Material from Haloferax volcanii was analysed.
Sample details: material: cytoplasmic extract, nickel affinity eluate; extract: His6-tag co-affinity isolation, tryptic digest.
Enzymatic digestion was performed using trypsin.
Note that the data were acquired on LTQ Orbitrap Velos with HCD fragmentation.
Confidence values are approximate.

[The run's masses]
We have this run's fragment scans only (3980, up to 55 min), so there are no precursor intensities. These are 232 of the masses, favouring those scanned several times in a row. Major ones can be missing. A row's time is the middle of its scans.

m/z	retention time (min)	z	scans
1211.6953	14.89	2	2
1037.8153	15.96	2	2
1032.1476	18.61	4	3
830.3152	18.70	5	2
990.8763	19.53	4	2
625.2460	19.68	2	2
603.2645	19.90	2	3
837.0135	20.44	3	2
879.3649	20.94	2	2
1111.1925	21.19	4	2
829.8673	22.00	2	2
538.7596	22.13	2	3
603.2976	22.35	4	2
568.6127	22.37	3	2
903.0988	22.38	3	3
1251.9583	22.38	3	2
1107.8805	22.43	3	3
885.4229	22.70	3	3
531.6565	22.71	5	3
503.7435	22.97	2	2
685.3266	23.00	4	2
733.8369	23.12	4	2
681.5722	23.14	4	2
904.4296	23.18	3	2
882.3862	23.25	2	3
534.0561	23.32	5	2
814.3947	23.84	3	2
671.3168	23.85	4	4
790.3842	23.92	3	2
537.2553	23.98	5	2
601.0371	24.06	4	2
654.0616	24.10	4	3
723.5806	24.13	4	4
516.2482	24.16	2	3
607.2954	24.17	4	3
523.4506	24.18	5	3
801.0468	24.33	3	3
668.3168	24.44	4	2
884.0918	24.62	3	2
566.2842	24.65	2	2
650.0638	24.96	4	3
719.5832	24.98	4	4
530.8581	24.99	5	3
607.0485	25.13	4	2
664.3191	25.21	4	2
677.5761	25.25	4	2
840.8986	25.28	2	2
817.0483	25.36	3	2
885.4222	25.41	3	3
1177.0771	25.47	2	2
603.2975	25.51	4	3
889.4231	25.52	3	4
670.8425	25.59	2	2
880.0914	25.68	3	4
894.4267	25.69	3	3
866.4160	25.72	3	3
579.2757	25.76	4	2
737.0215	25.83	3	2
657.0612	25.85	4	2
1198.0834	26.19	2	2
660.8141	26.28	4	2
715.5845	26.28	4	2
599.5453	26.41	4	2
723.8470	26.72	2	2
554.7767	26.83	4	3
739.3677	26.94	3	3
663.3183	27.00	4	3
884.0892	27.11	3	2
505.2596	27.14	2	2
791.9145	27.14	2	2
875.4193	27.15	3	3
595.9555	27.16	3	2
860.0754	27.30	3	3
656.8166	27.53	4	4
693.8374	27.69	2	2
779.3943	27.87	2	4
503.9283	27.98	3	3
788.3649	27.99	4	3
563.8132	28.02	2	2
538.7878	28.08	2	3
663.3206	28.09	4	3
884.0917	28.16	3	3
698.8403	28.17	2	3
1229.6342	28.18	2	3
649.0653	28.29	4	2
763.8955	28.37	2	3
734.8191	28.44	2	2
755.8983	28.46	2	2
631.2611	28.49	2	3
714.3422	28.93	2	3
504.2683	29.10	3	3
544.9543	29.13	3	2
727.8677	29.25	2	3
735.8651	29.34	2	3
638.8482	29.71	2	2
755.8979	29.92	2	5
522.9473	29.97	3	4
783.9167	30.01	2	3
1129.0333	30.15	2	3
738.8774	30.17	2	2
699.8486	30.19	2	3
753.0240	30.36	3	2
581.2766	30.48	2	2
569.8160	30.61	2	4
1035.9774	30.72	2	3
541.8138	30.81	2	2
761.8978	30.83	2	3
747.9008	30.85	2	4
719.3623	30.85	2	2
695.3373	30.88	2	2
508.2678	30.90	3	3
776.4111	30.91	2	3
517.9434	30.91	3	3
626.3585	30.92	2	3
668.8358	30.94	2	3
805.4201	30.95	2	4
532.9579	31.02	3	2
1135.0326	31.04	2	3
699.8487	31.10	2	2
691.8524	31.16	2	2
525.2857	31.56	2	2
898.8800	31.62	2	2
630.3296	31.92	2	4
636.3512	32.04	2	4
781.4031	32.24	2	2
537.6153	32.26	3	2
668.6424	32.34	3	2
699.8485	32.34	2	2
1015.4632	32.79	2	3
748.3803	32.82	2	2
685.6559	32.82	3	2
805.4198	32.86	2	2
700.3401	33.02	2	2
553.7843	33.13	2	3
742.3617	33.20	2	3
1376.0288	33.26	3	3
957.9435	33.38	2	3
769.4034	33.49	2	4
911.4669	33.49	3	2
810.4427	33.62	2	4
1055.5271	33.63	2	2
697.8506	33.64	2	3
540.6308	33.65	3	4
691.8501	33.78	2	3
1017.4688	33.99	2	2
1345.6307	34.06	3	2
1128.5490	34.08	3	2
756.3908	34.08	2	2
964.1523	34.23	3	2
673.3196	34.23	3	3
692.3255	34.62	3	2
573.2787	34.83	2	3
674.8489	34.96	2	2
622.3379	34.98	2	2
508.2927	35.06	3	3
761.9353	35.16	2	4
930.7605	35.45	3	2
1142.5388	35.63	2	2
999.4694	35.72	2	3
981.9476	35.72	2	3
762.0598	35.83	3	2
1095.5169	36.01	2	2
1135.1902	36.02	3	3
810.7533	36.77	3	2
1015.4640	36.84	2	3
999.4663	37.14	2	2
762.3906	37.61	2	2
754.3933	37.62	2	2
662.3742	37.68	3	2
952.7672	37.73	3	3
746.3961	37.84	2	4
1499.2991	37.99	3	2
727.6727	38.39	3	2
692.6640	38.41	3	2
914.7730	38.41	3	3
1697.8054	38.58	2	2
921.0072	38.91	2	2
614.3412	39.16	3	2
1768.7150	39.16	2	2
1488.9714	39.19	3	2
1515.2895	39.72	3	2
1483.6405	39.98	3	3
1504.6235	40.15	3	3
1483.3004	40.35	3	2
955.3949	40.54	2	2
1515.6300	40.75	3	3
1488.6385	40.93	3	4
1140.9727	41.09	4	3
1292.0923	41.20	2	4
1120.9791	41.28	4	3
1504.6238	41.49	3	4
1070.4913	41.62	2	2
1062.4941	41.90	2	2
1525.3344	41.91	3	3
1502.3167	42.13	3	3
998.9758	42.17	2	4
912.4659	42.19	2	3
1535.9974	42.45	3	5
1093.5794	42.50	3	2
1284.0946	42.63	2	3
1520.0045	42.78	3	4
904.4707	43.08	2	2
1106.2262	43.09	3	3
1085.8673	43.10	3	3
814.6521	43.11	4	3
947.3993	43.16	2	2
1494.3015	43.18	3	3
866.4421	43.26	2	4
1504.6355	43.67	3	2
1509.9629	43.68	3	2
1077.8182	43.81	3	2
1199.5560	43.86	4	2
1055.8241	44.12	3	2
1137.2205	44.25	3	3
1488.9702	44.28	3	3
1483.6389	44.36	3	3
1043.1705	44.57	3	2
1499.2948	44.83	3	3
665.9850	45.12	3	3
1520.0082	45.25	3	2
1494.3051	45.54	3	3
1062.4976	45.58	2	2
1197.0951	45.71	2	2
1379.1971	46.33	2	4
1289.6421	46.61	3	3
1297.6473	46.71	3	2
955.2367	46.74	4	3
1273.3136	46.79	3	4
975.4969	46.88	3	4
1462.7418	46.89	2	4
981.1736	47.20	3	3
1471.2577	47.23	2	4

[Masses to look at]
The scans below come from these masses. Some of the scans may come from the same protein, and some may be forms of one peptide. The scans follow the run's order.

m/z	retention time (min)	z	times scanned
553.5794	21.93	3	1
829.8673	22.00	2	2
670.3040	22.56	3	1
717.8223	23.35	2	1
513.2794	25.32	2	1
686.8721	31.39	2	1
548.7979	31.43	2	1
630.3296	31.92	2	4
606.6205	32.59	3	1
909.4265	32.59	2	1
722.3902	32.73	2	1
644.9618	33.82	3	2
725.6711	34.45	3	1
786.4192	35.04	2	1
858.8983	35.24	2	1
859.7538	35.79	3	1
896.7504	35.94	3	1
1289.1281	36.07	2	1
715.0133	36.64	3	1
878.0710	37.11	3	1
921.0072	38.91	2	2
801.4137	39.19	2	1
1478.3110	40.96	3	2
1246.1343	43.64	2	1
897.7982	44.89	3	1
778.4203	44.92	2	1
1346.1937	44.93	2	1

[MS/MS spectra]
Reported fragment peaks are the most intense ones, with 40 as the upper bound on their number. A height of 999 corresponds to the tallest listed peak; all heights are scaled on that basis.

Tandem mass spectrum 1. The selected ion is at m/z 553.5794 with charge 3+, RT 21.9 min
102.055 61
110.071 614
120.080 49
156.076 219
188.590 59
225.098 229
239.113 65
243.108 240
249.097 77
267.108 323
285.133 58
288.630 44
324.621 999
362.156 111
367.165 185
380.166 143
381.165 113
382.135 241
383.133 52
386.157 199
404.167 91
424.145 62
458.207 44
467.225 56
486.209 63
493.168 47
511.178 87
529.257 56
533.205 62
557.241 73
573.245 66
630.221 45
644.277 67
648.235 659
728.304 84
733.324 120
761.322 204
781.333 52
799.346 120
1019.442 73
Annotated peaks: 156.076 y(1) +H | 243.108 y(2) +S | 380.166 y(3) +H | 728.304 y(6) +SNF | 799.346 y(7) +A | 267.108 b(2) +HE | 404.167 b(3) +H | 533.205 b(4) +E | 648.235 b(5) +D | 324.621 b(5)²⁺ | 761.322 b(6) +I | 381.165 b(6)²⁺ | 225.098 y(2)-H2O | 362.156 y(3)-H2O | 781.333 y(7)-H2O | 249.097 b(2)-H2O | 386.157 b(3)-H2O | 630.221 b(5)-H2O | 239.113 a(2) | 733.324 a(6) | 285.133 internal-FH | 382.135 internal-HED | 486.209 internal-SNFH | 511.178 internal-EHED | 102.055 imm(E) | 110.071 imm(H) | 120.080 imm(F)
Likeliest peptide: HEHEDIVASNFHSH
Estimated probability: 0.99
Protein: Putative nickel-responsive regulator (nikR, A0A558G1C1)

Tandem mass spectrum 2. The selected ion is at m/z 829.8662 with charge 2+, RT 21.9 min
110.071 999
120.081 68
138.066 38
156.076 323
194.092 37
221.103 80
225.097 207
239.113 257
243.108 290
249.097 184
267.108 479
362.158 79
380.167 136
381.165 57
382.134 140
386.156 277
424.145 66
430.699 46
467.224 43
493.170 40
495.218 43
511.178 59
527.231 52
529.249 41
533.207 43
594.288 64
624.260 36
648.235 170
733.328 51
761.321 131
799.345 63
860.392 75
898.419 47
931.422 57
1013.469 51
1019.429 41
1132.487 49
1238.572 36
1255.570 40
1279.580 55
The same neutral mass as scan 1, in a different charge state and at about the same time. The peaks in common include scan 1's b(2), b(4), b(5), b(6), y(1), y(2), y(3) and y(7).
Annotated peaks: 156.076 y(1) +H | 243.108 y(2) +S | 380.167 y(3) +H | 527.231 y(4) +F | 799.345 y(7) +ASN | 898.419 y(8) +V | 1255.570 y(11) +EDI | 267.108 b(2) +HE | 533.207 b(4) +HE | 648.235 b(5) +D | 761.321 b(6) +I | 860.392 b(7) +V | 430.699 b(7)²⁺ | 931.422 b(8) +A | 1132.487 b(10) +SN | 1279.580 b(11) +F | 138.066 y(1)-H2O | 225.097 y(2)-H2O | 362.158 y(3)-H2O | 624.260 y(5)-NH3 | 249.097 b(2)-H2O | 386.156 b(3)-H2O | 239.113 a(2) | 733.328 a(6) | 382.134 internal-HED | 495.218 internal-HEDI | 511.178 internal-EHED | 110.071 imm(H) | 120.081 imm(F)
Likeliest peptide: HEHEDIVASNFHSH
Estimated probability: 0.99
Protein: Putative nickel-responsive regulator (nikR, A0A558G1C1)

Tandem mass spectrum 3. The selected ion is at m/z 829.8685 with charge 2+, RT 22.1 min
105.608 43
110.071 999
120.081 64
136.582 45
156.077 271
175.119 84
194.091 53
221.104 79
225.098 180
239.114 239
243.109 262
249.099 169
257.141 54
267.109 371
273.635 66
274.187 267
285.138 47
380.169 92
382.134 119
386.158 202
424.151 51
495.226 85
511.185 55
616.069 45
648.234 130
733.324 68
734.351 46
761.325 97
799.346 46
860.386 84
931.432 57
The same precursor as scan 2 and at about the same time. The peaks in common include scan 2's b(5), b(6), b(7), b(8), y(1), y(2), y(3) and y(7).
Annotated peaks: 156.077 y(1) +H | 243.109 y(2) +S | 380.169 y(3) +H | 799.346 y(7) | 267.109 b(2) +HE | 648.234 b(5) +HED | 761.325 b(6) +I | 860.386 b(7) +V | 931.432 b(8) +A | 225.098 y(2)-H2O | 249.099 b(2)-H2O | 386.158 b(3)-H2O | 239.114 a(2) | 733.324 a(6) | 382.134 internal-HED | 110.071 imm(H) | 120.081 imm(F)
Likeliest peptide: HEHEDIVASNFHSH
Estimated probability: 0.99
Protein: Putative nickel-responsive regulator (nikR, A0A558G1C1)

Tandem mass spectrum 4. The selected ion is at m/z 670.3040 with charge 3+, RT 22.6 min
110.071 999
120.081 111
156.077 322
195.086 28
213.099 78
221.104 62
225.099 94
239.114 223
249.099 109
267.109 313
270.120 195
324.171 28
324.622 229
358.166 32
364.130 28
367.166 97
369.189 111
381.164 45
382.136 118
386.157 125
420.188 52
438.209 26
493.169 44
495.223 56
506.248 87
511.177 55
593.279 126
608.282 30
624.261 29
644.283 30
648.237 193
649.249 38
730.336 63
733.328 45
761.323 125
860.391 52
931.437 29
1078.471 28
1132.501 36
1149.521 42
Against scan 3, the neutral mass is about 350.17 Da heavier. Recurring here: scan 3's b(2), b(5), b(6), b(7) and y(1). Moved by the same mass: that scan's y(2) to 593.279 (y(6) here), y(3) to 730.336 (y(7) here), y(7) to 1149.521 (y(11) here).
Annotated peaks: 156.077 y(1) +H | 213.099 y(2) +G | 270.120 y(3) +G | 369.189 y(4) +V | 506.248 y(5) +H | 593.279 y(6) +S | 730.336 y(7) +H | 1149.521 y(11) | 267.109 b(2) +HE | 648.237 b(5) +HED | 324.622 b(5)²⁺ | 761.323 b(6) +I | 381.164 b(6)²⁺ | 860.391 b(7) +V | 1132.501 b(10) +ASN | 195.086 y(2)-H2O | 249.099 b(2)-H2O | 386.157 b(3)-H2O | 239.114 a(2) | 733.328 a(6) | 225.099 internal-HS | 382.136 internal-HED | 420.188 internal-ASNF | 495.223 internal-HEDI | 511.177 internal-EHED | 110.071 imm(H) | 120.081 imm(F)
Likeliest peptide: HEHEDIVASNFHSHVGGH
Estimated probability: 0.99
Protein: Putative nickel-responsive regulator (nikR, A0A558G1C1)

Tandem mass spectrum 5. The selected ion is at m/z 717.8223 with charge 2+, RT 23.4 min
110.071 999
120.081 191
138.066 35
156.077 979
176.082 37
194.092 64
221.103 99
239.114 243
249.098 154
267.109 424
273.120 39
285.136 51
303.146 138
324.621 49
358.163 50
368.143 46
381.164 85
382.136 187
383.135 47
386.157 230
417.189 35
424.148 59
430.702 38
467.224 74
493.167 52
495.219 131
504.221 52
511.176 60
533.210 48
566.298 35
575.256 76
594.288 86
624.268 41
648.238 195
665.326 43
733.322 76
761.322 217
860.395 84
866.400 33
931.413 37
Against scan 1, the neutral mass is about 224.09 Da lighter. Shared peaks include that scan's b(2), b(4), b(5), b(6), b(6)²⁺ and y(1). Shifted by that mass: that scan's y(6) to 504.221 (y(4) here), y(7) to 575.256 (y(5) here).
Annotated peaks: 156.077 y(1) +H | 303.146 y(2) +F | 417.189 y(3) +N | 504.221 y(4) +S | 575.256 y(5) +A | 267.109 b(2) +HE | 533.210 b(4) +HE | 648.238 b(5) +D | 761.322 b(6) +I | 381.164 b(6)²⁺ | 860.395 b(7) +V | 430.702 b(7)²⁺ | 138.066 y(1)-H2O | 285.136 y(2)-H2O | 249.098 b(2)-H2O | 386.157 b(3)-H2O | 239.114 a(2) | 733.322 a(6) | 273.120 internal-ASN | 358.163 internal-EDI | 382.136 internal-HED | 495.219 internal-HEDI | 511.176 internal-EHED | 110.071 imm(H) | 120.081 imm(F)
Likeliest peptide: HEHEDIVASNFH
Estimated probability: 0.99
Protein: Putative nickel-responsive regulator (nikR, A0A558G1C1)

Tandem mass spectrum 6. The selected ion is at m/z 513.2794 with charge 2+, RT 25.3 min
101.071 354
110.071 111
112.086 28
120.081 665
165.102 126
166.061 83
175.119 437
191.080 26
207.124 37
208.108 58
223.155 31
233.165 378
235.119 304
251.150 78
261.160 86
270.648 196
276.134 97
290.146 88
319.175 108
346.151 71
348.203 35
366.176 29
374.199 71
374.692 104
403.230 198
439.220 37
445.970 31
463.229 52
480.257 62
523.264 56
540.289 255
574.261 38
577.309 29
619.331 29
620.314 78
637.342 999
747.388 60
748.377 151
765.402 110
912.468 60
Annotated peaks: 175.119 y(1) +R | 290.146 y(2) +D | 403.230 y(3) +L | 540.289 y(4) +H | 270.648 y(4)²⁺ | 637.342 y(5) +P | 319.175 y(5)²⁺ | 765.402 y(6) +Q | 912.468 y(7) +F | 261.160 b(2) +LF | 523.264 y(4)-NH3 | 619.331 y(5)-H2O | 620.314 y(5)-NH3 | 747.388 y(6)-H2O | 748.377 y(6)-NH3 | 374.199 y(6)-H2O²⁺ | 374.692 y(6)-NH3²⁺ | 233.165 a(2) | 207.124 internal-PH-CO | 223.155 internal-HL-CO | 235.119 internal-PH | 251.150 internal-HL | 276.134 internal-FQ | 348.203 internal-PHL | 366.176 internal-HLD | 463.229 internal-PHLD | 101.071 imm(Q) | 110.071 imm(H) | 112.086 imm(R-NH3) | 120.081 imm(F)
Likeliest peptide: LFQPHLDR
Estimated probability: 0.99
Protein: Dihydrofolate reductase HdrA (hdrA, P15093)

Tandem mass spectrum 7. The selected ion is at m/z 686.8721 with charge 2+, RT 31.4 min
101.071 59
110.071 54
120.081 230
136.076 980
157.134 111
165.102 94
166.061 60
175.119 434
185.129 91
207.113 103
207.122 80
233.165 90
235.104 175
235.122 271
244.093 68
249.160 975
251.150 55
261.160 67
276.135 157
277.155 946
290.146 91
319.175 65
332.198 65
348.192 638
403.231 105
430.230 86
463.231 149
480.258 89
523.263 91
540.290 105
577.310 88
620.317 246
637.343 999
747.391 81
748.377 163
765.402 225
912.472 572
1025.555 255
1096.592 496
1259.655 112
Relative to scan 6, the neutral mass is about 347.19 Da heavier. Recurring here: that scan's y(1), y(2), y(3), y(4), y(5), y(5)²⁺, y(6) and y(7).
Annotated peaks: 175.119 y(1) +R | 290.146 y(2) +D | 403.231 y(3) +L | 540.290 y(4) +H | 637.343 y(5) +P | 319.175 y(5)²⁺ | 765.402 y(6) +Q | 912.472 y(7) +F | 1025.555 y(8) +L | 1096.592 y(9) +A | 1259.655 y(10) +Y | 277.155 b(2) +IY | 348.192 b(3) +A | 523.263 y(4)-NH3 | 620.317 y(5)-NH3 | 747.391 y(6)-H2O | 748.377 y(6)-NH3 | 249.160 a(2) | 157.134 internal-AL-CO | 185.129 internal-AL | 233.165 internal-LF-CO | 251.150 internal-HL | 261.160 internal-LF | 276.135 internal-FQ | 332.198 internal-ALF | 463.231 internal-PHLD | 101.071 imm(Q) | 110.071 imm(H) | 120.081 imm(F) | 136.076 imm(Y)
Likeliest peptide: IYALFQPHLDR
Estimated probability: 0.99
Protein: Dihydrofolate reductase HdrA (hdrA, P15093)

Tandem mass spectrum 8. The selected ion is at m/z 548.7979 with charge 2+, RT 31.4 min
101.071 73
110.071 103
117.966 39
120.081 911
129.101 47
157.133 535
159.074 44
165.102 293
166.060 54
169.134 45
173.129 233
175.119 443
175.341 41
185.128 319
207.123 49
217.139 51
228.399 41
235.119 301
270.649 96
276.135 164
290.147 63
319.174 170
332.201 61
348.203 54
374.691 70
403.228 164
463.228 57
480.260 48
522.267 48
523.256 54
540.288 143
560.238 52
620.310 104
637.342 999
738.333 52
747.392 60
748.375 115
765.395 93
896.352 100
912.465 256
Against scan 6, the neutral mass is about 71.04 Da heavier. The peaks in common include that scan's y(2), y(3), y(4), y(4)²⁺, y(5), y(5)²⁺, y(6) and y(7). Moved by the same mass: that scan's b(2) to 332.201 (b(3) here).
Annotated peaks: 175.119 y(1) +R | 290.147 y(2) +D | 403.228 y(3) +L | 540.288 y(4) +H | 270.649 y(4)²⁺ | 637.342 y(5) +P | 319.174 y(5)²⁺ | 765.395 y(6) +Q | 912.465 y(7) +F | 185.128 b(2) +AL | 332.201 b(3) +F | 523.256 y(4)-NH3 | 620.310 y(5)-NH3 | 747.392 y(6)-H2O | 748.375 y(6)-NH3 | 374.691 y(6)-NH3²⁺ | 157.133 a(2) | 207.123 internal-PH-CO | 235.119 internal-PH | 276.135 internal-FQ | 348.203 internal-PHL | 463.228 internal-PHLD | 101.071 imm(Q) | 110.071 imm(H) | 120.081 imm(F)
Likeliest peptide: ALFQPHLDR
Estimated probability: 0.99
Protein: Dihydrofolate reductase HdrA (hdrA, P15093)

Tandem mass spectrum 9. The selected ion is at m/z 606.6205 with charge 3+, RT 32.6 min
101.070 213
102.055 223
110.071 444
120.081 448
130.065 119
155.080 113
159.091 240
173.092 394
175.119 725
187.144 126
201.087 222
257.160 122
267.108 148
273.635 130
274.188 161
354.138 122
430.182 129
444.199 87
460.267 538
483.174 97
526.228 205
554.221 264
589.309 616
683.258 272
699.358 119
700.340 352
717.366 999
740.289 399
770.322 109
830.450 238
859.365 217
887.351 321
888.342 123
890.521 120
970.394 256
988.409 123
Annotated peaks: 175.119 y(1) +R | 274.188 y(2) +V | 460.267 y(3) +W | 589.309 y(4) +E | 717.366 y(5) +Q | 830.450 y(6) +L | 201.087 b(2) +AE | 554.221 b(5) +TDH | 683.258 b(6) +E | 740.289 b(7) +G | 887.351 b(8) +F | 988.409 b(9) +T | 257.160 y(2)-NH3 | 699.358 y(5)-H2O | 700.340 y(5)-NH3 | 970.394 b(9)-H2O | 173.092 a(2) | 526.228 a(5) | 267.108 internal-HE | 354.138 internal-TDH | 101.070 imm(Q) | 102.055 imm(E) | 110.071 imm(H) | 120.081 imm(F) | 159.091 imm(W)
Likeliest peptide: AETDHEGFTLQEWVR
Estimated probability: 0.99
Protein: Dihydrofolate reductase HdrA (hdrA, P15093)

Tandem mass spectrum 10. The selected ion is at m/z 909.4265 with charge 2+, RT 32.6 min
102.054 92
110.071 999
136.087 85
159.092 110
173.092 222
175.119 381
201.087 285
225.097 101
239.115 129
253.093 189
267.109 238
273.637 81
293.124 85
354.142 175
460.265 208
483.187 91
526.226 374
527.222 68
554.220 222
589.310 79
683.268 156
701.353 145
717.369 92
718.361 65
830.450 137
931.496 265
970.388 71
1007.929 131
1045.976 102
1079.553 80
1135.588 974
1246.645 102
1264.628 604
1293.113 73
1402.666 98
The same neutral mass as scan 9, in a different charge state and at about the same time. Shared peaks include scan 9's b(2), b(5), b(6), y(1), y(3), y(4), y(5) and y(6).
Annotated peaks: 175.119 y(1) +R | 460.265 y(3) +WV | 589.310 y(4) +E | 717.369 y(5) +Q | 830.450 y(6) +L | 931.496 y(7) +T | 1135.588 y(9) +GF | 1264.628 y(10) +E | 701.353 y(11)²⁺ +H | 201.087 b(2) +AE | 554.220 b(5) +TDH | 683.268 b(6) +E | 970.388 b(9)-H2O | 173.092 a(2) | 526.226 a(5) | 225.097 internal-DH-CO | 239.115 internal-HE-CO | 253.093 internal-DH | 267.109 internal-HE | 354.142 internal-TDH | 483.187 internal-ETDH | 102.054 imm(E) | 110.071 imm(H) | 159.092 imm(W)
Likeliest peptide: AETDHEGFTLQEWVR
Estimated probability: 0.99
Protein: Dihydrofolate reductase HdrA (hdrA, P15093)

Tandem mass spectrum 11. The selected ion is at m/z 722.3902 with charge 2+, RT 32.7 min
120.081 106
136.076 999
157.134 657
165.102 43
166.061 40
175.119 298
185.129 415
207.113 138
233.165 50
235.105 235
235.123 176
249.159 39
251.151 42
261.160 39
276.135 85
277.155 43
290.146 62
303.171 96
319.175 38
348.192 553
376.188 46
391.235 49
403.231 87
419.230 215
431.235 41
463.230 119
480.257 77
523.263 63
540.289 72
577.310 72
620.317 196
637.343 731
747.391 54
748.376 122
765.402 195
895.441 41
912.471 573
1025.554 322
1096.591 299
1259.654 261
Against scan 7, this peptide measures about 71.04 Da heavier. Recurring here: that scan's y(3), y(4), y(5), y(6), y(7), y(8), y(9) and y(10). Moved by the same mass: that scan's b(2) to 348.192 (b(3) here), b(3) to 419.230 (b(4) here).
Annotated peaks: 175.119 y(1) +R | 290.146 y(2) +D | 403.231 y(3) +L | 540.289 y(4) +H | 637.343 y(5) +P | 765.402 y(6) +Q | 912.471 y(7) +F | 1025.554 y(8) +L | 1096.591 y(9) +A | 1259.654 y(10) +Y | 185.129 b(2) +AI | 348.192 b(3) +Y | 419.230 b(4) +A | 523.263 y(4)-NH3 | 620.317 y(5)-NH3 | 747.391 y(6)-H2O | 748.376 y(6)-NH3 | 895.441 y(7)-NH3 | 157.134 a(2) | 391.235 a(4) | 233.165 internal-LF-CO | 249.159 internal-IY-CO | 251.151 internal-HL | 261.160 internal-LF | 276.135 internal-FQ | 277.155 internal-IY | 463.230 internal-PHLD | 120.081 imm(F) | 136.076 imm(Y)
Likeliest peptide: AIYALFQPHLDR
Estimated probability: 0.99
Protein: Dihydrofolate reductase HdrA (hdrA, P15093)

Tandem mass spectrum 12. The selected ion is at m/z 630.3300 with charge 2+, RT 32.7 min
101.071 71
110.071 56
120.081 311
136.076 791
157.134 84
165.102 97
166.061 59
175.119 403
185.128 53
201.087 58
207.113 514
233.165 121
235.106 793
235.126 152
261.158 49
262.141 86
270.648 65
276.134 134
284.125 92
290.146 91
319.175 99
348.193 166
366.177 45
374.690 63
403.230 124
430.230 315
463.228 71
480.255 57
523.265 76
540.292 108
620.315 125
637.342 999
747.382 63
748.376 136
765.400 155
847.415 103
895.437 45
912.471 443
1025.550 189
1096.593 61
Relative to scan 7, the neutral mass is about 113.08 Da lighter. Recurring here: that scan's y(3), y(4), y(5), y(5)²⁺, y(6), y(7), y(8) and y(9). Shifted by that mass: that scan's b(3) to 235.106 (b(2) here).
Annotated peaks: 175.119 y(1) +R | 290.146 y(2) +D | 403.230 y(3) +L | 540.292 y(4) +H | 637.342 y(5) +P | 319.175 y(5)²⁺ | 765.400 y(6) +Q | 912.471 y(7) +F | 1025.550 y(8) +L | 1096.593 y(9) +A | 235.106 b(2) +YA | 348.193 b(3) +L | 523.265 y(4)-NH3 | 620.315 y(5)-NH3 | 747.382 y(6)-H2O | 748.376 y(6)-NH3 | 374.690 y(6)-NH3²⁺ | 895.437 y(7)-NH3 | 207.113 a(2) | 157.134 internal-AL-CO | 185.128 internal-AL | 233.165 internal-LF-CO | 261.158 internal-LF | 276.134 internal-FQ | 366.177 internal-HLD | 463.228 internal-PHLD | 101.071 imm(Q) | 110.071 imm(H) | 120.081 imm(F) | 136.076 imm(Y)
Likeliest peptide: YALFQPHLDR
Estimated probability: 0.99
Protein: Dihydrofolate reductase HdrA (hdrA, P15093)

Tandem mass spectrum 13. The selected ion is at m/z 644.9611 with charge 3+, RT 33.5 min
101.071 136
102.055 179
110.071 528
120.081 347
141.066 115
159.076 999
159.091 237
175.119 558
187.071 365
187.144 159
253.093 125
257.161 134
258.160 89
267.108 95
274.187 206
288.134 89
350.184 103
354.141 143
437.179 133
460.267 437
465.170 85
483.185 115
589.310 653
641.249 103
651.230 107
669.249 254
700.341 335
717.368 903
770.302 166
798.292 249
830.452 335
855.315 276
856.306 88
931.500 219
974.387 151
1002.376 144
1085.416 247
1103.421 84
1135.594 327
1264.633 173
Compared with scan 9, this peptide measures about 115.02 Da heavier. The peaks in common include scan 9's y(1), y(2), y(3), y(4), y(5) and y(6). Shifted by that mass: that scan's b(5) to 669.249 (b(6) here), b(6) to 798.292 (b(7) here), b(7) to 855.315 (b(8) here), b(8) to 1002.376 (b(9) here), b(9) to 1103.421 (b(10) here).
Annotated peaks: 175.119 y(1) +R | 274.187 y(2) +V | 460.267 y(3) +W | 589.310 y(4) +E | 717.368 y(5) +Q | 830.452 y(6) +L | 931.500 y(7) +T | 1135.594 y(9) +GF | 1264.633 y(10) +E | 187.071 b(2) +DA | 669.249 b(6) | 798.292 b(7) +E | 855.315 b(8) +G | 1002.376 b(9) +F | 1103.421 b(10) +T | 257.161 y(2)-NH3 | 700.341 y(5)-NH3 | 350.184 y(5)-H2O²⁺ | 1085.416 b(10)-H2O | 159.076 a(2) | 641.249 a(6) | 974.387 a(9) | 253.093 internal-DH | 267.108 internal-HE | 354.141 internal-TDH | 483.185 internal-ETDH | 101.071 imm(Q) | 102.055 imm(E) | 110.071 imm(H) | 120.081 imm(F) | 159.091 imm(W)
Likeliest peptide: DAETDHEGFTLQEWVR
Estimated probability: 0.99
Protein: Dihydrofolate reductase HdrA (hdrA, P15093)

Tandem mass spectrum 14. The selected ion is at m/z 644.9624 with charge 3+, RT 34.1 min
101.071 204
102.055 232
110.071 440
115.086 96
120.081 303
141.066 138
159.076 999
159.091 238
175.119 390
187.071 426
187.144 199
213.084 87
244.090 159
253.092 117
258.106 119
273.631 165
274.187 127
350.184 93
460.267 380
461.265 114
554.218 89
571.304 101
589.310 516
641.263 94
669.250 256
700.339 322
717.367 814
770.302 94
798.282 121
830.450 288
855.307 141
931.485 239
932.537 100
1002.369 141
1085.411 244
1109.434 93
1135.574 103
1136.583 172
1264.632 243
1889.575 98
The same precursor as scan 13. Recurring here: that scan's y(2), y(3), y(4), y(5), y(6), y(7), y(9) and y(10).
Annotated peaks: 175.119 y(1) +R | 274.187 y(2) +V | 460.267 y(3) +W | 589.310 y(4) +E | 717.367 y(5) +Q | 830.450 y(6) +L | 931.485 y(7) +T | 1135.574 y(9) +GF | 1264.632 y(10) +E | 187.071 b(2) +DA | 669.250 b(6) | 798.282 b(7) +E | 855.307 b(8) +G | 1002.369 b(9) +F | 571.304 y(4)-H2O | 700.339 y(5)-NH3 | 350.184 y(5)-H2O²⁺ | 1085.411 b(10)-H2O | 159.076 a(2) | 253.092 internal-DH | 258.106 internal-QE | 101.071 imm(Q) | 102.055 imm(E) | 110.071 imm(H) | 120.081 imm(F) | 159.091 imm(W)
Likeliest peptide: DAETDHEGFTLQEWVR
Estimated probability: 0.99
Protein: Dihydrofolate reductase HdrA (hdrA, P15093)

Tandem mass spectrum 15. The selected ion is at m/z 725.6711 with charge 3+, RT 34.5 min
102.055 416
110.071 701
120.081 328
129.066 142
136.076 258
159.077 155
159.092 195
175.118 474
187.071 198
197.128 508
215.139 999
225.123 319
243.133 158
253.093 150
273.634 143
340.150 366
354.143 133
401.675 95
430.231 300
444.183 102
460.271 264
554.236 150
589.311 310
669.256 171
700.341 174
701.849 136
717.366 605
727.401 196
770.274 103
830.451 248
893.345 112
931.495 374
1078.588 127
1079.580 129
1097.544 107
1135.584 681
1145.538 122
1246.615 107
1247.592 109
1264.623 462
Compared with scan 14, this peptide measures about 242.13 Da heavier. Shared peaks include scan 14's y(1), y(3), y(4), y(5), y(6), y(7), y(9) and y(10).
Annotated peaks: 175.118 y(1) +R | 460.271 y(3) +WV | 589.311 y(4) +E | 717.366 y(5) +Q | 830.451 y(6) +L | 931.495 y(7) +T | 1135.584 y(9) +GF | 1264.623 y(10) +E | 243.133 b(2) +EL | 700.341 y(5)-NH3 | 1246.615 y(10)-H2O | 1247.592 y(10)-NH3 | 225.123 b(2)-H2O | 340.150 b(3)-H2O | 102.055 a(1) | 215.139 a(2) | 159.077 internal-DA-CO | 187.071 internal-DA | 253.093 internal-DH | 110.071 imm(H) | 120.081 imm(F) | 159.092 imm(W)
Likeliest peptide: ELDAETDHEGFTLQEWVR
Estimated probability: 0.99
Protein: Dihydrofolate reductase HdrA (hdrA, P15093)

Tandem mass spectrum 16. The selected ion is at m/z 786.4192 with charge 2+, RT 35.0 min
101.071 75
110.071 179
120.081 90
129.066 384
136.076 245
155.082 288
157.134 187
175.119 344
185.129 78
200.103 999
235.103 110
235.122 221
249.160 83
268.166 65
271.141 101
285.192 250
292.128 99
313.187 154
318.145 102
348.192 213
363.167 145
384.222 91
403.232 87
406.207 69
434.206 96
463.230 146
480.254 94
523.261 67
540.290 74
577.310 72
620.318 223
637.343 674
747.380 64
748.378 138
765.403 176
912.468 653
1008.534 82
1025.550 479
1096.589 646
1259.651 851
Against scan 11, this peptide measures about 128.06 Da heavier. Shared peaks include scan 11's y(3), y(4), y(5), y(6), y(7), y(8), y(9) and y(10). Shifted by that mass: scan 11's b(2) to 313.187 (b(4) here).
Annotated peaks: 175.119 y(1) +R | 403.232 y(3) +LD | 540.290 y(4) +H | 637.343 y(5) +P | 765.403 y(6) +Q | 912.468 y(7) +F | 1025.550 y(8) +L | 1096.589 y(9) +A | 1259.651 y(10) +Y | 129.066 b(2) +GA | 200.103 b(3) +A | 313.187 b(4) +I | 523.261 y(4)-NH3 | 620.318 y(5)-NH3 | 748.378 y(6)-NH3 | 1008.534 y(8)-NH3 | 101.071 a(2) | 285.192 a(4) | 157.134 internal-AI-CO | 185.129 internal-AI | 348.192 internal-AIY | 463.230 internal-PHLD | 110.071 imm(H) | 120.081 imm(F) | 136.076 imm(Y)
Likeliest peptide: GAAIYALFQPHLDR
Estimated probability: 0.99
Protein: Dihydrofolate reductase HdrA (hdrA, P15093)

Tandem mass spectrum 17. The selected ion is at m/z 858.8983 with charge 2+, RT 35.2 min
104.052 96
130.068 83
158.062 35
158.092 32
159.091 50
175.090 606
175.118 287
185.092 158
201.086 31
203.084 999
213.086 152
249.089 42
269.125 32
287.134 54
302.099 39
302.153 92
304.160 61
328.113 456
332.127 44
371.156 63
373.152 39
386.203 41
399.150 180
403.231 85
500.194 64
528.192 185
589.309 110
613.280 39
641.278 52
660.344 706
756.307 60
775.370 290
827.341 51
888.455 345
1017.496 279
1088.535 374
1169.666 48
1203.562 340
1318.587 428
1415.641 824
Annotated peaks: 175.118 y(1) +R | 304.160 y(2) +E | 403.231 y(3) +V | 589.309 y(4) +W | 660.344 y(5) +A | 775.370 y(6) +D | 888.455 y(7) +L | 1017.496 y(8) +E | 1088.535 y(9) +A | 1203.562 y(10) +D | 1318.587 y(11) +D | 1415.641 y(12) +P | 203.084 b(2) +MA | 302.153 b(3) +V | 158.092 y(1)-NH3 | 287.134 y(2)-NH3 | 386.203 y(3)-NH3 | 175.090 a(2) | 185.092 internal-PD-CO | 201.086 internal-AE | 213.086 internal-PD | 302.099 internal-DDA | 328.113 internal-PDD | 373.152 internal-DAW | 399.150 internal-PDDA | 528.192 internal-PDDAE | 641.278 internal-PDDAEL | 104.052 imm(M) | 159.091 imm(W)
Likeliest peptide: MAVPDDAELDAWVER
Estimated probability: 0.99
Protein: Amidohydrolase (JK351_01440, A0A8T5BVU9)

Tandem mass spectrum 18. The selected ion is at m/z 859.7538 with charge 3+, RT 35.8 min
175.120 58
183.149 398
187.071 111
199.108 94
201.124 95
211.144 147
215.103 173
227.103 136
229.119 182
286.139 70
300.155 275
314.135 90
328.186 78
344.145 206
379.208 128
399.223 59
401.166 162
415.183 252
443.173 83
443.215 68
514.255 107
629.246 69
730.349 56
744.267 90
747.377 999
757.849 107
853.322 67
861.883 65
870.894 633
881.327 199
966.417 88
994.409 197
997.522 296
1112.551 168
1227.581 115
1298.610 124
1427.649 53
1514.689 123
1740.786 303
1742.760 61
Annotated peaks: 175.120 y(1) +R | 379.208 y(3) +GF | 747.377 y(7) | 997.522 y(9) +HL | 1112.551 y(10) +D | 1227.581 y(11) +D | 1298.610 y(12) +A | 1427.649 y(13) +E | 1514.689 y(14) +S | 757.849 y(14)²⁺ | 1740.786 y(16) +PE | 870.894 y(16)²⁺ | 215.103 b(2) +VD | 328.186 b(3) +I | 443.215 b(4) +D | 514.255 b(5) +A | 730.349 y(7)-NH3 | 861.883 y(16)-H2O²⁺ | 183.149 internal-LP-CO | 187.071 internal-DA | 199.108 internal-PE-CO | 201.124 internal-DI-CO | 211.144 internal-LP | 227.103 internal-PE | 229.119 internal-DI | 300.155 internal-IDA | 314.135 internal-PES | 344.145 internal-DID | 415.183 internal-DIDA | 629.246 internal-PESEAD
Likeliest peptide: VDIDALPIPESEADDHLPAAEGFR
Estimated probability: 0.99
Protein: Amidohydrolase (JK351_01440, A0A8T5BVU9)

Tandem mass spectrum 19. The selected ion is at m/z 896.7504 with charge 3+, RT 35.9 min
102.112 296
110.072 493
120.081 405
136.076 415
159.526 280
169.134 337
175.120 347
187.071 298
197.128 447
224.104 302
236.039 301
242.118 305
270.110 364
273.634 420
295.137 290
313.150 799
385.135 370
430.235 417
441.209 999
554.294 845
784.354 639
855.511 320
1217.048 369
Annotated peaks: none made
Likeliest peptide: not identified

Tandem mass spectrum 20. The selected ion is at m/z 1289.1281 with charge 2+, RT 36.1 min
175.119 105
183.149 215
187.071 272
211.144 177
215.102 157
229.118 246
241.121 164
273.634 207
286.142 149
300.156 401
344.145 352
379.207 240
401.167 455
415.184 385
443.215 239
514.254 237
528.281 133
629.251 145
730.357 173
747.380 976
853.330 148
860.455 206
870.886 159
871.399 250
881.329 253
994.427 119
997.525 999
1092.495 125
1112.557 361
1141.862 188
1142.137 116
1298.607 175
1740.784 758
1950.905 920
Same neutral mass as scan 18, in a different charge state and at about the same time. The peaks in common include scan 18's y(1), y(3), y(7), y(9), y(10), y(12), y(16) and y(16)²⁺.
Annotated peaks: 175.119 y(1) +R | 379.207 y(3) +GF | 747.380 y(7) | 860.455 y(8) +L | 997.525 y(9) +H | 1112.557 y(10) +D | 1298.607 y(12) +AD | 1740.784 y(16) | 870.886 y(16)²⁺ | 1950.905 y(18) +PI | 215.102 b(2) +VD | 443.215 b(4) +ID | 514.254 b(5) +A | 730.357 y(7)-NH3 | 183.149 internal-LP-CO | 187.071 internal-DA | 211.144 internal-LP | 229.118 internal-DI | 300.156 internal-IDA | 344.145 internal-DID | 415.184 internal-DIDA
Likeliest peptide: VDIDALPIPESEADDHLPAAEGFR
Estimated probability: 0.99
Protein: Amidohydrolase (JK351_01440, A0A8T5BVU9)

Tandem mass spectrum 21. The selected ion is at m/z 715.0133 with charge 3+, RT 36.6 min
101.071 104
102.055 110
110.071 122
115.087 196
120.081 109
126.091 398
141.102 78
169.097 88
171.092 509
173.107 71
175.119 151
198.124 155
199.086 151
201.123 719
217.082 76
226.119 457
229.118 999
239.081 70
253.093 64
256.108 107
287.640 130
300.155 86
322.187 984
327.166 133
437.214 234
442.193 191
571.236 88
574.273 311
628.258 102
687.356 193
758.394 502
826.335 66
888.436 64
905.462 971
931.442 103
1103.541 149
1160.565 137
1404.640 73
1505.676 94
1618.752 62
Annotated peaks: none made
Likeliest peptide: none found

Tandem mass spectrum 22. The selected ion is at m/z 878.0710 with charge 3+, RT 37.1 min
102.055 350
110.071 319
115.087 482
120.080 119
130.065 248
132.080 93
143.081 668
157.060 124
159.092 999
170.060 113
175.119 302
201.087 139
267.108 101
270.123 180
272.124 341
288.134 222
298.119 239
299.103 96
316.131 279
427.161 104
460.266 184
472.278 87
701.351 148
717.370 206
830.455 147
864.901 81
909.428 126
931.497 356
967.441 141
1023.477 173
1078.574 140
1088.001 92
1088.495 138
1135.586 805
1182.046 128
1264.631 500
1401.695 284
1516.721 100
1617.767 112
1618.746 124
Relative to scan 15, the neutral mass is about 457.20 Da heavier. The peaks in common include that scan's y(1), y(3), y(5), y(6), y(7), y(9) and y(10).
Annotated peaks: 175.119 y(1) +R | 460.266 y(3) +WV | 717.370 y(5) +QE | 830.455 y(6) +L | 931.497 y(7) +T | 1078.574 y(8) +F | 1135.586 y(9) +G | 1264.631 y(10) +E | 1401.695 y(11) +H | 701.351 y(11)²⁺ | 1516.721 y(12) +D | 1617.767 y(13) +T | 909.428 y(15)²⁺ +AE | 1023.477 y(17)²⁺ +LD | 1088.001 y(18)²⁺ +E | 143.081 b(2) +AA | 272.124 b(3) +E | 864.901 y(14)-H2O²⁺ | 115.087 a(2) | 201.087 internal-AE | 267.108 internal-HE | 288.134 internal-EW-CO | 298.119 internal-EW-H2O | 316.131 internal-EW | 102.055 imm(E) | 110.071 imm(H) | 120.080 imm(F) | 159.092 imm(W) | 1088.495 y(18)²⁺ iso1
Likeliest peptide: AAEWELDAETDHEGFTLQEWVR
Estimated probability: 0.99
Protein: Dihydrofolate reductase HdrA (hdrA, P15093)

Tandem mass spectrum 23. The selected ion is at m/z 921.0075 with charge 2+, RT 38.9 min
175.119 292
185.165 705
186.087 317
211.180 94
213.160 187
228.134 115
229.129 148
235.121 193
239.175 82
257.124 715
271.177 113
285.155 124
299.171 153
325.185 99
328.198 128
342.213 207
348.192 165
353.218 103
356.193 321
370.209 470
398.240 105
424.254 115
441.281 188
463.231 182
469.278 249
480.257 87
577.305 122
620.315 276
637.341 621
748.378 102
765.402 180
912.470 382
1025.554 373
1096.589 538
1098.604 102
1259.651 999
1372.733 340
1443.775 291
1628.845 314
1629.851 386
Against scan 16, the neutral mass is about 269.18 Da heavier. Recurring here: that scan's y(1), y(5), y(6), y(7), y(8), y(9) and y(10). Moved by the same mass: scan 16's b(2) to 398.240 (b(5) here), b(3) to 469.278 (b(6) here).
Annotated peaks: 175.119 y(1) +R | 637.341 y(5) | 765.402 y(6) +Q | 912.470 y(7) +F | 1025.554 y(8) +L | 1096.589 y(9) +A | 1259.651 y(10) +Y | 1372.733 y(11) +I | 1443.775 y(12) +A | 1628.845 y(15) +GGA | 213.160 b(2) +VI | 398.240 b(5) +GGA | 469.278 b(6) +A | 620.315 y(5)-NH3 | 748.378 y(6)-NH3 | 185.165 a(2) | 441.281 a(6) | 186.087 internal-GGA | 228.134 internal-IGG | 235.121 internal-PH | 257.124 internal-GGAA | 299.171 internal-IGGA | 348.192 internal-AIY | 463.231 internal-PHLD | 1629.851 y(15) iso1
Likeliest peptide: VIGGAAIYALFQPHLDR
Estimated probability: 0.99
Protein: Dihydrofolate reductase HdrA (hdrA, P15093)

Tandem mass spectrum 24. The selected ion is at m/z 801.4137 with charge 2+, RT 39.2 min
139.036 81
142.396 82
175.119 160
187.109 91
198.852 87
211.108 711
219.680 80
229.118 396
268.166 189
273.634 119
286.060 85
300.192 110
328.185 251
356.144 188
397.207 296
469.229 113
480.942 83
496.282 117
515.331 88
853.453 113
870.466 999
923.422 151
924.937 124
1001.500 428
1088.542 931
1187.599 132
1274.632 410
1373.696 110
Annotated peaks: 175.119 y(1) +R | 515.331 y(4) +LLN | 870.466 y(7) +PEE | 1001.500 y(8) +M | 1088.542 y(9) +S | 1187.599 y(10) +V | 1274.632 y(11) +S | 1373.696 y(12) +V | 229.118 b(2) +(ac)-SV | 328.185 b(3) +V | 853.453 y(7)-NH3 | 211.108 b(2)-H2O | 397.207 b(4)-H2O | 496.282 b(5)-H2O | 300.192 a(3) | 187.109 internal-VS | 356.144 internal-PEE | 469.229 internal-PEEL
Likeliest peptide: (ac)-SVVSVSMPEELLNR
Estimated probability: 0.99
Protein: Putative nickel-responsive regulator (nikR, A0A558G1C1)

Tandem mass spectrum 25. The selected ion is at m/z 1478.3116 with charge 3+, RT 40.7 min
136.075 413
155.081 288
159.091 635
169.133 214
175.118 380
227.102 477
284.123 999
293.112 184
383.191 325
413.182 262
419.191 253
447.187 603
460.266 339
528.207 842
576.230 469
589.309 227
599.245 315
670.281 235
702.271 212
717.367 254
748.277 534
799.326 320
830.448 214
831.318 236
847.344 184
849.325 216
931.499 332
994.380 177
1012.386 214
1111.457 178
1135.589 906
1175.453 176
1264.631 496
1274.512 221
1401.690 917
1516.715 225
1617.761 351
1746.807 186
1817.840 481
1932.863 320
Compared with scan 22, this peptide measures about 1800.72 Da heavier. Shared peaks include scan 22's y(5), y(6), y(7), y(9), y(10), y(11), y(12) and y(13).
Annotated peaks: 175.118 y(1) +R | 460.266 y(3) +WV | 589.309 y(4) +E | 717.367 y(5) +Q | 830.448 y(6) +L | 931.499 y(7) +T | 1135.589 y(9) +GF | 1264.631 y(10) +E | 1401.690 y(11) +H | 1516.715 y(12) +D | 1617.761 y(13) +T | 1746.807 y(14) +E | 1817.840 y(15) +A | 1932.863 y(16) +D | 383.191 b(4) | 847.344 b(8) | 1111.457 b(10) +TY | 1274.512 b(11) +Y | 169.133 a(2) | 155.081 internal-PG | 227.102 internal-PE | 284.123 internal-PGE | 293.112 internal-EY | 413.182 internal-PEW | 447.187 internal-PGEY | 528.207 internal-PEWD | 576.230 internal-PGEYE | 599.245 internal-PEWDA | 670.281 internal-PEWDAA | 136.075 imm(Y) | 159.091 imm(W)
Likeliest peptide: VPGEYEGDTYYPEWDAAEWELDAETDHEGFTLQEWVR
Estimated probability: 0.99
Protein: Dihydrofolate reductase HdrA (hdrA, P15093)

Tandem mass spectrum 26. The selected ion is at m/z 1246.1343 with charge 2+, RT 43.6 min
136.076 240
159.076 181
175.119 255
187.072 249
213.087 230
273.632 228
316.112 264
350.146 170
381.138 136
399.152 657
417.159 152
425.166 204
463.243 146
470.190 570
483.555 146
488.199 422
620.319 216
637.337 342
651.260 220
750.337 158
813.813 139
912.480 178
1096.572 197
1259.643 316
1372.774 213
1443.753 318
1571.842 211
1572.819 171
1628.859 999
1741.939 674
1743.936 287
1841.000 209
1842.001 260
Relative to scan 23, this peptide measures about 650.25 Da heavier. The peaks in common include scan 23's y(1), y(5), y(7), y(9), y(10), y(12) and y(15).
Annotated peaks: 175.119 y(1) +R | 637.337 y(5) | 912.480 y(7) +FQ | 1096.572 y(9) +AL | 1259.643 y(10) +Y | 1443.753 y(12) +AI | 1571.842 y(14) +GA | 1628.859 y(15) +G | 1741.939 y(16) +I | 1841.000 y(17) +V | 187.072 b(2) +DA | 316.112 b(3) +E | 417.159 b(4) +T | 488.199 b(5) +A | 651.260 b(6) +Y | 750.337 b(7) +V | 620.319 y(5)-NH3 | 399.152 b(4)-H2O | 470.190 b(5)-H2O | 159.076 a(2) | 136.076 imm(Y) | 1842.001 y(17) iso1
Likeliest peptide: DAETAYVIGGAAIYALFQPHLDR
Estimated probability: 0.99
Protein: Dihydrofolate reductase HdrA (hdrA, P15093)

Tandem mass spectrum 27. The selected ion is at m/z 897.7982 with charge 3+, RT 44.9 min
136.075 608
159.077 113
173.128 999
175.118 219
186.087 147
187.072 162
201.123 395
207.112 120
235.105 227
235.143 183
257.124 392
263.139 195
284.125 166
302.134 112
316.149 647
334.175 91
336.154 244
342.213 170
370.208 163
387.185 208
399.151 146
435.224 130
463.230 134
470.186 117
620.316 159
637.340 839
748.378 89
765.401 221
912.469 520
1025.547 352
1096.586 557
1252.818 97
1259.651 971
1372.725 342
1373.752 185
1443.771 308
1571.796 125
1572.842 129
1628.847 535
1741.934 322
Against scan 26, this peptide measures about 200.12 Da heavier. The peaks in common include scan 26's y(1), y(5), y(7), y(9), y(10), y(12), y(15) and y(16). Moved by the same mass: that scan's b(2) to 387.185 (b(4) here).
Annotated peaks: 175.118 y(1) +R | 637.340 y(5) | 765.401 y(6) +Q | 912.469 y(7) +F | 1025.547 y(8) +L | 1096.586 y(9) +A | 1259.651 y(10) +Y | 1372.725 y(11) +I | 1443.771 y(12) +A | 1628.847 y(15) +GGA | 1741.934 y(16) +I | 201.123 b(2) +SL | 316.149 b(3) +D | 387.185 b(4) +A | 620.316 y(5)-NH3 | 748.378 y(6)-NH3 | 173.128 a(2) | 159.077 internal-DA-CO | 186.087 internal-GGA | 187.072 internal-DA | 207.112 internal-AY-CO | 235.105 internal-AY | 235.143 internal-YV-CO | 257.124 internal-GGAA | 263.139 internal-YV | 284.125 internal-AET-H2O | 302.134 internal-AET | 334.175 internal-AYV | 336.154 internal-TAY | 435.224 internal-TAYV | 463.230 internal-PHLD | 136.075 imm(Y)
Likeliest peptide: SLDAETAYVIGGAAIYALFQPHLDR
Estimated probability: 0.99
Protein: Dihydrofolate reductase HdrA (hdrA, P15093)

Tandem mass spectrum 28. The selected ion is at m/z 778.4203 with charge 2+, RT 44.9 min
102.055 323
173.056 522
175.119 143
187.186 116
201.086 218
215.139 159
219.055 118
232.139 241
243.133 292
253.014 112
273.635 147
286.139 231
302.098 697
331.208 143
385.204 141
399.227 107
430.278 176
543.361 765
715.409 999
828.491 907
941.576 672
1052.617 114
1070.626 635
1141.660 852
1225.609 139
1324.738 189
Annotated peaks: 175.119 y(1) +R | 232.139 y(2) +G | 331.208 y(3) +V | 430.278 y(4) +V | 543.361 y(5) +L | 715.409 y(7) +GD | 828.491 y(8) +L | 941.576 y(9) +L | 1070.626 y(10) +E | 1141.660 y(11) +A | 173.056 b(2) +GD | 302.098 b(3) +E | 1052.617 y(10)-H2O | 201.086 internal-AE | 215.139 internal-EL-CO | 243.133 internal-EL | 286.139 internal-LGD | 102.055 imm(E)
Likeliest peptide: GDELAELLGDLVVGR
Estimated probability: 0.99
Protein: NADH-quinone oxidoreductase subunit C/D (nuoCD, D4GVF7)

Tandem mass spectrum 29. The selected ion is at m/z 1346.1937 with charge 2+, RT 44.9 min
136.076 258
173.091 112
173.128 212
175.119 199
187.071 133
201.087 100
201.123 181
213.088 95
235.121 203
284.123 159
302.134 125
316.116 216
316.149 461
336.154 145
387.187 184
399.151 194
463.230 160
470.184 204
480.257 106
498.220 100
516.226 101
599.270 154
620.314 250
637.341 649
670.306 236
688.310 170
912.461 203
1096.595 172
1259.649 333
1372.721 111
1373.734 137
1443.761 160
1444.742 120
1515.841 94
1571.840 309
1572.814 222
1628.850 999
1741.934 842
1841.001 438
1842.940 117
Same neutral mass as scan 27, at another charge and at about the same time. Shared peaks include that scan's y(5), y(7), y(9), y(10), y(11), y(12), y(15) and y(16).
Annotated peaks: 175.119 y(1) +R | 637.341 y(5) | 912.461 y(7) +FQ | 1096.595 y(9) +AL | 1259.649 y(10) +Y | 1372.721 y(11) +I | 1443.761 y(12) +A | 1571.840 y(14) +GA | 1628.850 y(15) +G | 1741.934 y(16) +I | 1841.001 y(17) +V | 201.123 b(2) +SL | 316.149 b(3) +D | 387.187 b(4) +A | 516.226 b(5) +E | 688.310 b(7) +TA | 620.314 y(5)-NH3 | 498.220 b(5)-H2O | 599.270 b(6)-H2O | 670.306 b(7)-H2O | 173.128 a(2) | 173.091 internal-TA | 187.071 internal-DA | 201.087 internal-AE | 284.123 internal-AET-H2O | 302.134 internal-AET | 336.154 internal-TAY | 463.230 internal-PHLD | 136.076 imm(Y) | 1373.734 y(11) iso1
Likeliest peptide: SLDAETAYVIGGAAIYALFQPHLDR
Estimated probability: 0.99
Protein: Dihydrofolate reductase HdrA (hdrA, P15093)

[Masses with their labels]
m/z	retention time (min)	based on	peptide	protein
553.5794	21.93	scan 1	HEHEDIVASNFHSH	nikR
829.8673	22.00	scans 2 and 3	HEHEDIVASNFHSH	nikR
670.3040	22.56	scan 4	HEHEDIVASNFHSHVGGH	nikR
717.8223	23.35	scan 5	HEHEDIVASNFH	nikR
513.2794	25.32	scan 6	LFQPHLDR	hdrA
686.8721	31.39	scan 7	IYALFQPHLDR	hdrA
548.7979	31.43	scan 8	ALFQPHLDR	hdrA
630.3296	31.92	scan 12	YALFQPHLDR	hdrA
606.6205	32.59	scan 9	AETDHEGFTLQEWVR	hdrA
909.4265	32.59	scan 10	AETDHEGFTLQEWVR	hdrA
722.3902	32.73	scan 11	AIYALFQPHLDR	hdrA
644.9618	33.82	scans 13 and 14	DAETDHEGFTLQEWVR	hdrA
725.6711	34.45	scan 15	ELDAETDHEGFTLQEWVR	hdrA
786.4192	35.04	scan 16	GAAIYALFQPHLDR	hdrA
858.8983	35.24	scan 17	MAVPDDAELDAWVER	Amidohydrolase (A0A8T5BVU9)
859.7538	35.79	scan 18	VDIDALPIPESEADDHLPAAEGFR	Amidohydrolase (A0A8T5BVU9)
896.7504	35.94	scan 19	unassigned	-
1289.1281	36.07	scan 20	VDIDALPIPESEADDHLPAAEGFR	Amidohydrolase (A0A8T5BVU9)
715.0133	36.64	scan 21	unassigned	-
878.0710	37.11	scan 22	AAEWELDAETDHEGFTLQEWVR	hdrA
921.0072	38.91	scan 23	VIGGAAIYALFQPHLDR	hdrA
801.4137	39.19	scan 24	(ac)-SVVSVSMPEELLNR	nikR
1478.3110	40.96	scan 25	VPGEYEGDTYYPEWDAAEWELDAETDHEGFTLQEWVR	hdrA
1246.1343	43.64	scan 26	DAETAYVIGGAAIYALFQPHLDR	hdrA
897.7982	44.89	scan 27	SLDAETAYVIGGAAIYALFQPHLDR	hdrA
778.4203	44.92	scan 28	GDELAELLGDLVVGR	nuoCD
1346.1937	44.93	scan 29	SLDAETAYVIGGAAIYALFQPHLDR	hdrA

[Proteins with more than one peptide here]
- Scans 1, 2, 3, 4, 5 and 24: 4 peptides of Putative nickel-responsive regulator (nikR, A0A558G1C1). These scans cover residues 2-15 and 77-94 of its 142 residues.
- Scans 6, 7, 8, 9, 10, 11, 12, 13, 14, 15, 16, 22, 23, 25, 26, 27 and 29: 14 peptides of Dihydrofolate reductase HdrA (hdrA, P15093). These scans cover residues 91-115 and 121-157 of its 162 residues.
- Scans 17, 18 and 20: 2 peptides of Amidohydrolase (JK351_01440, A0A8T5BVU9). These scans cover residues 59-73 and 110-133 of its 427 residues.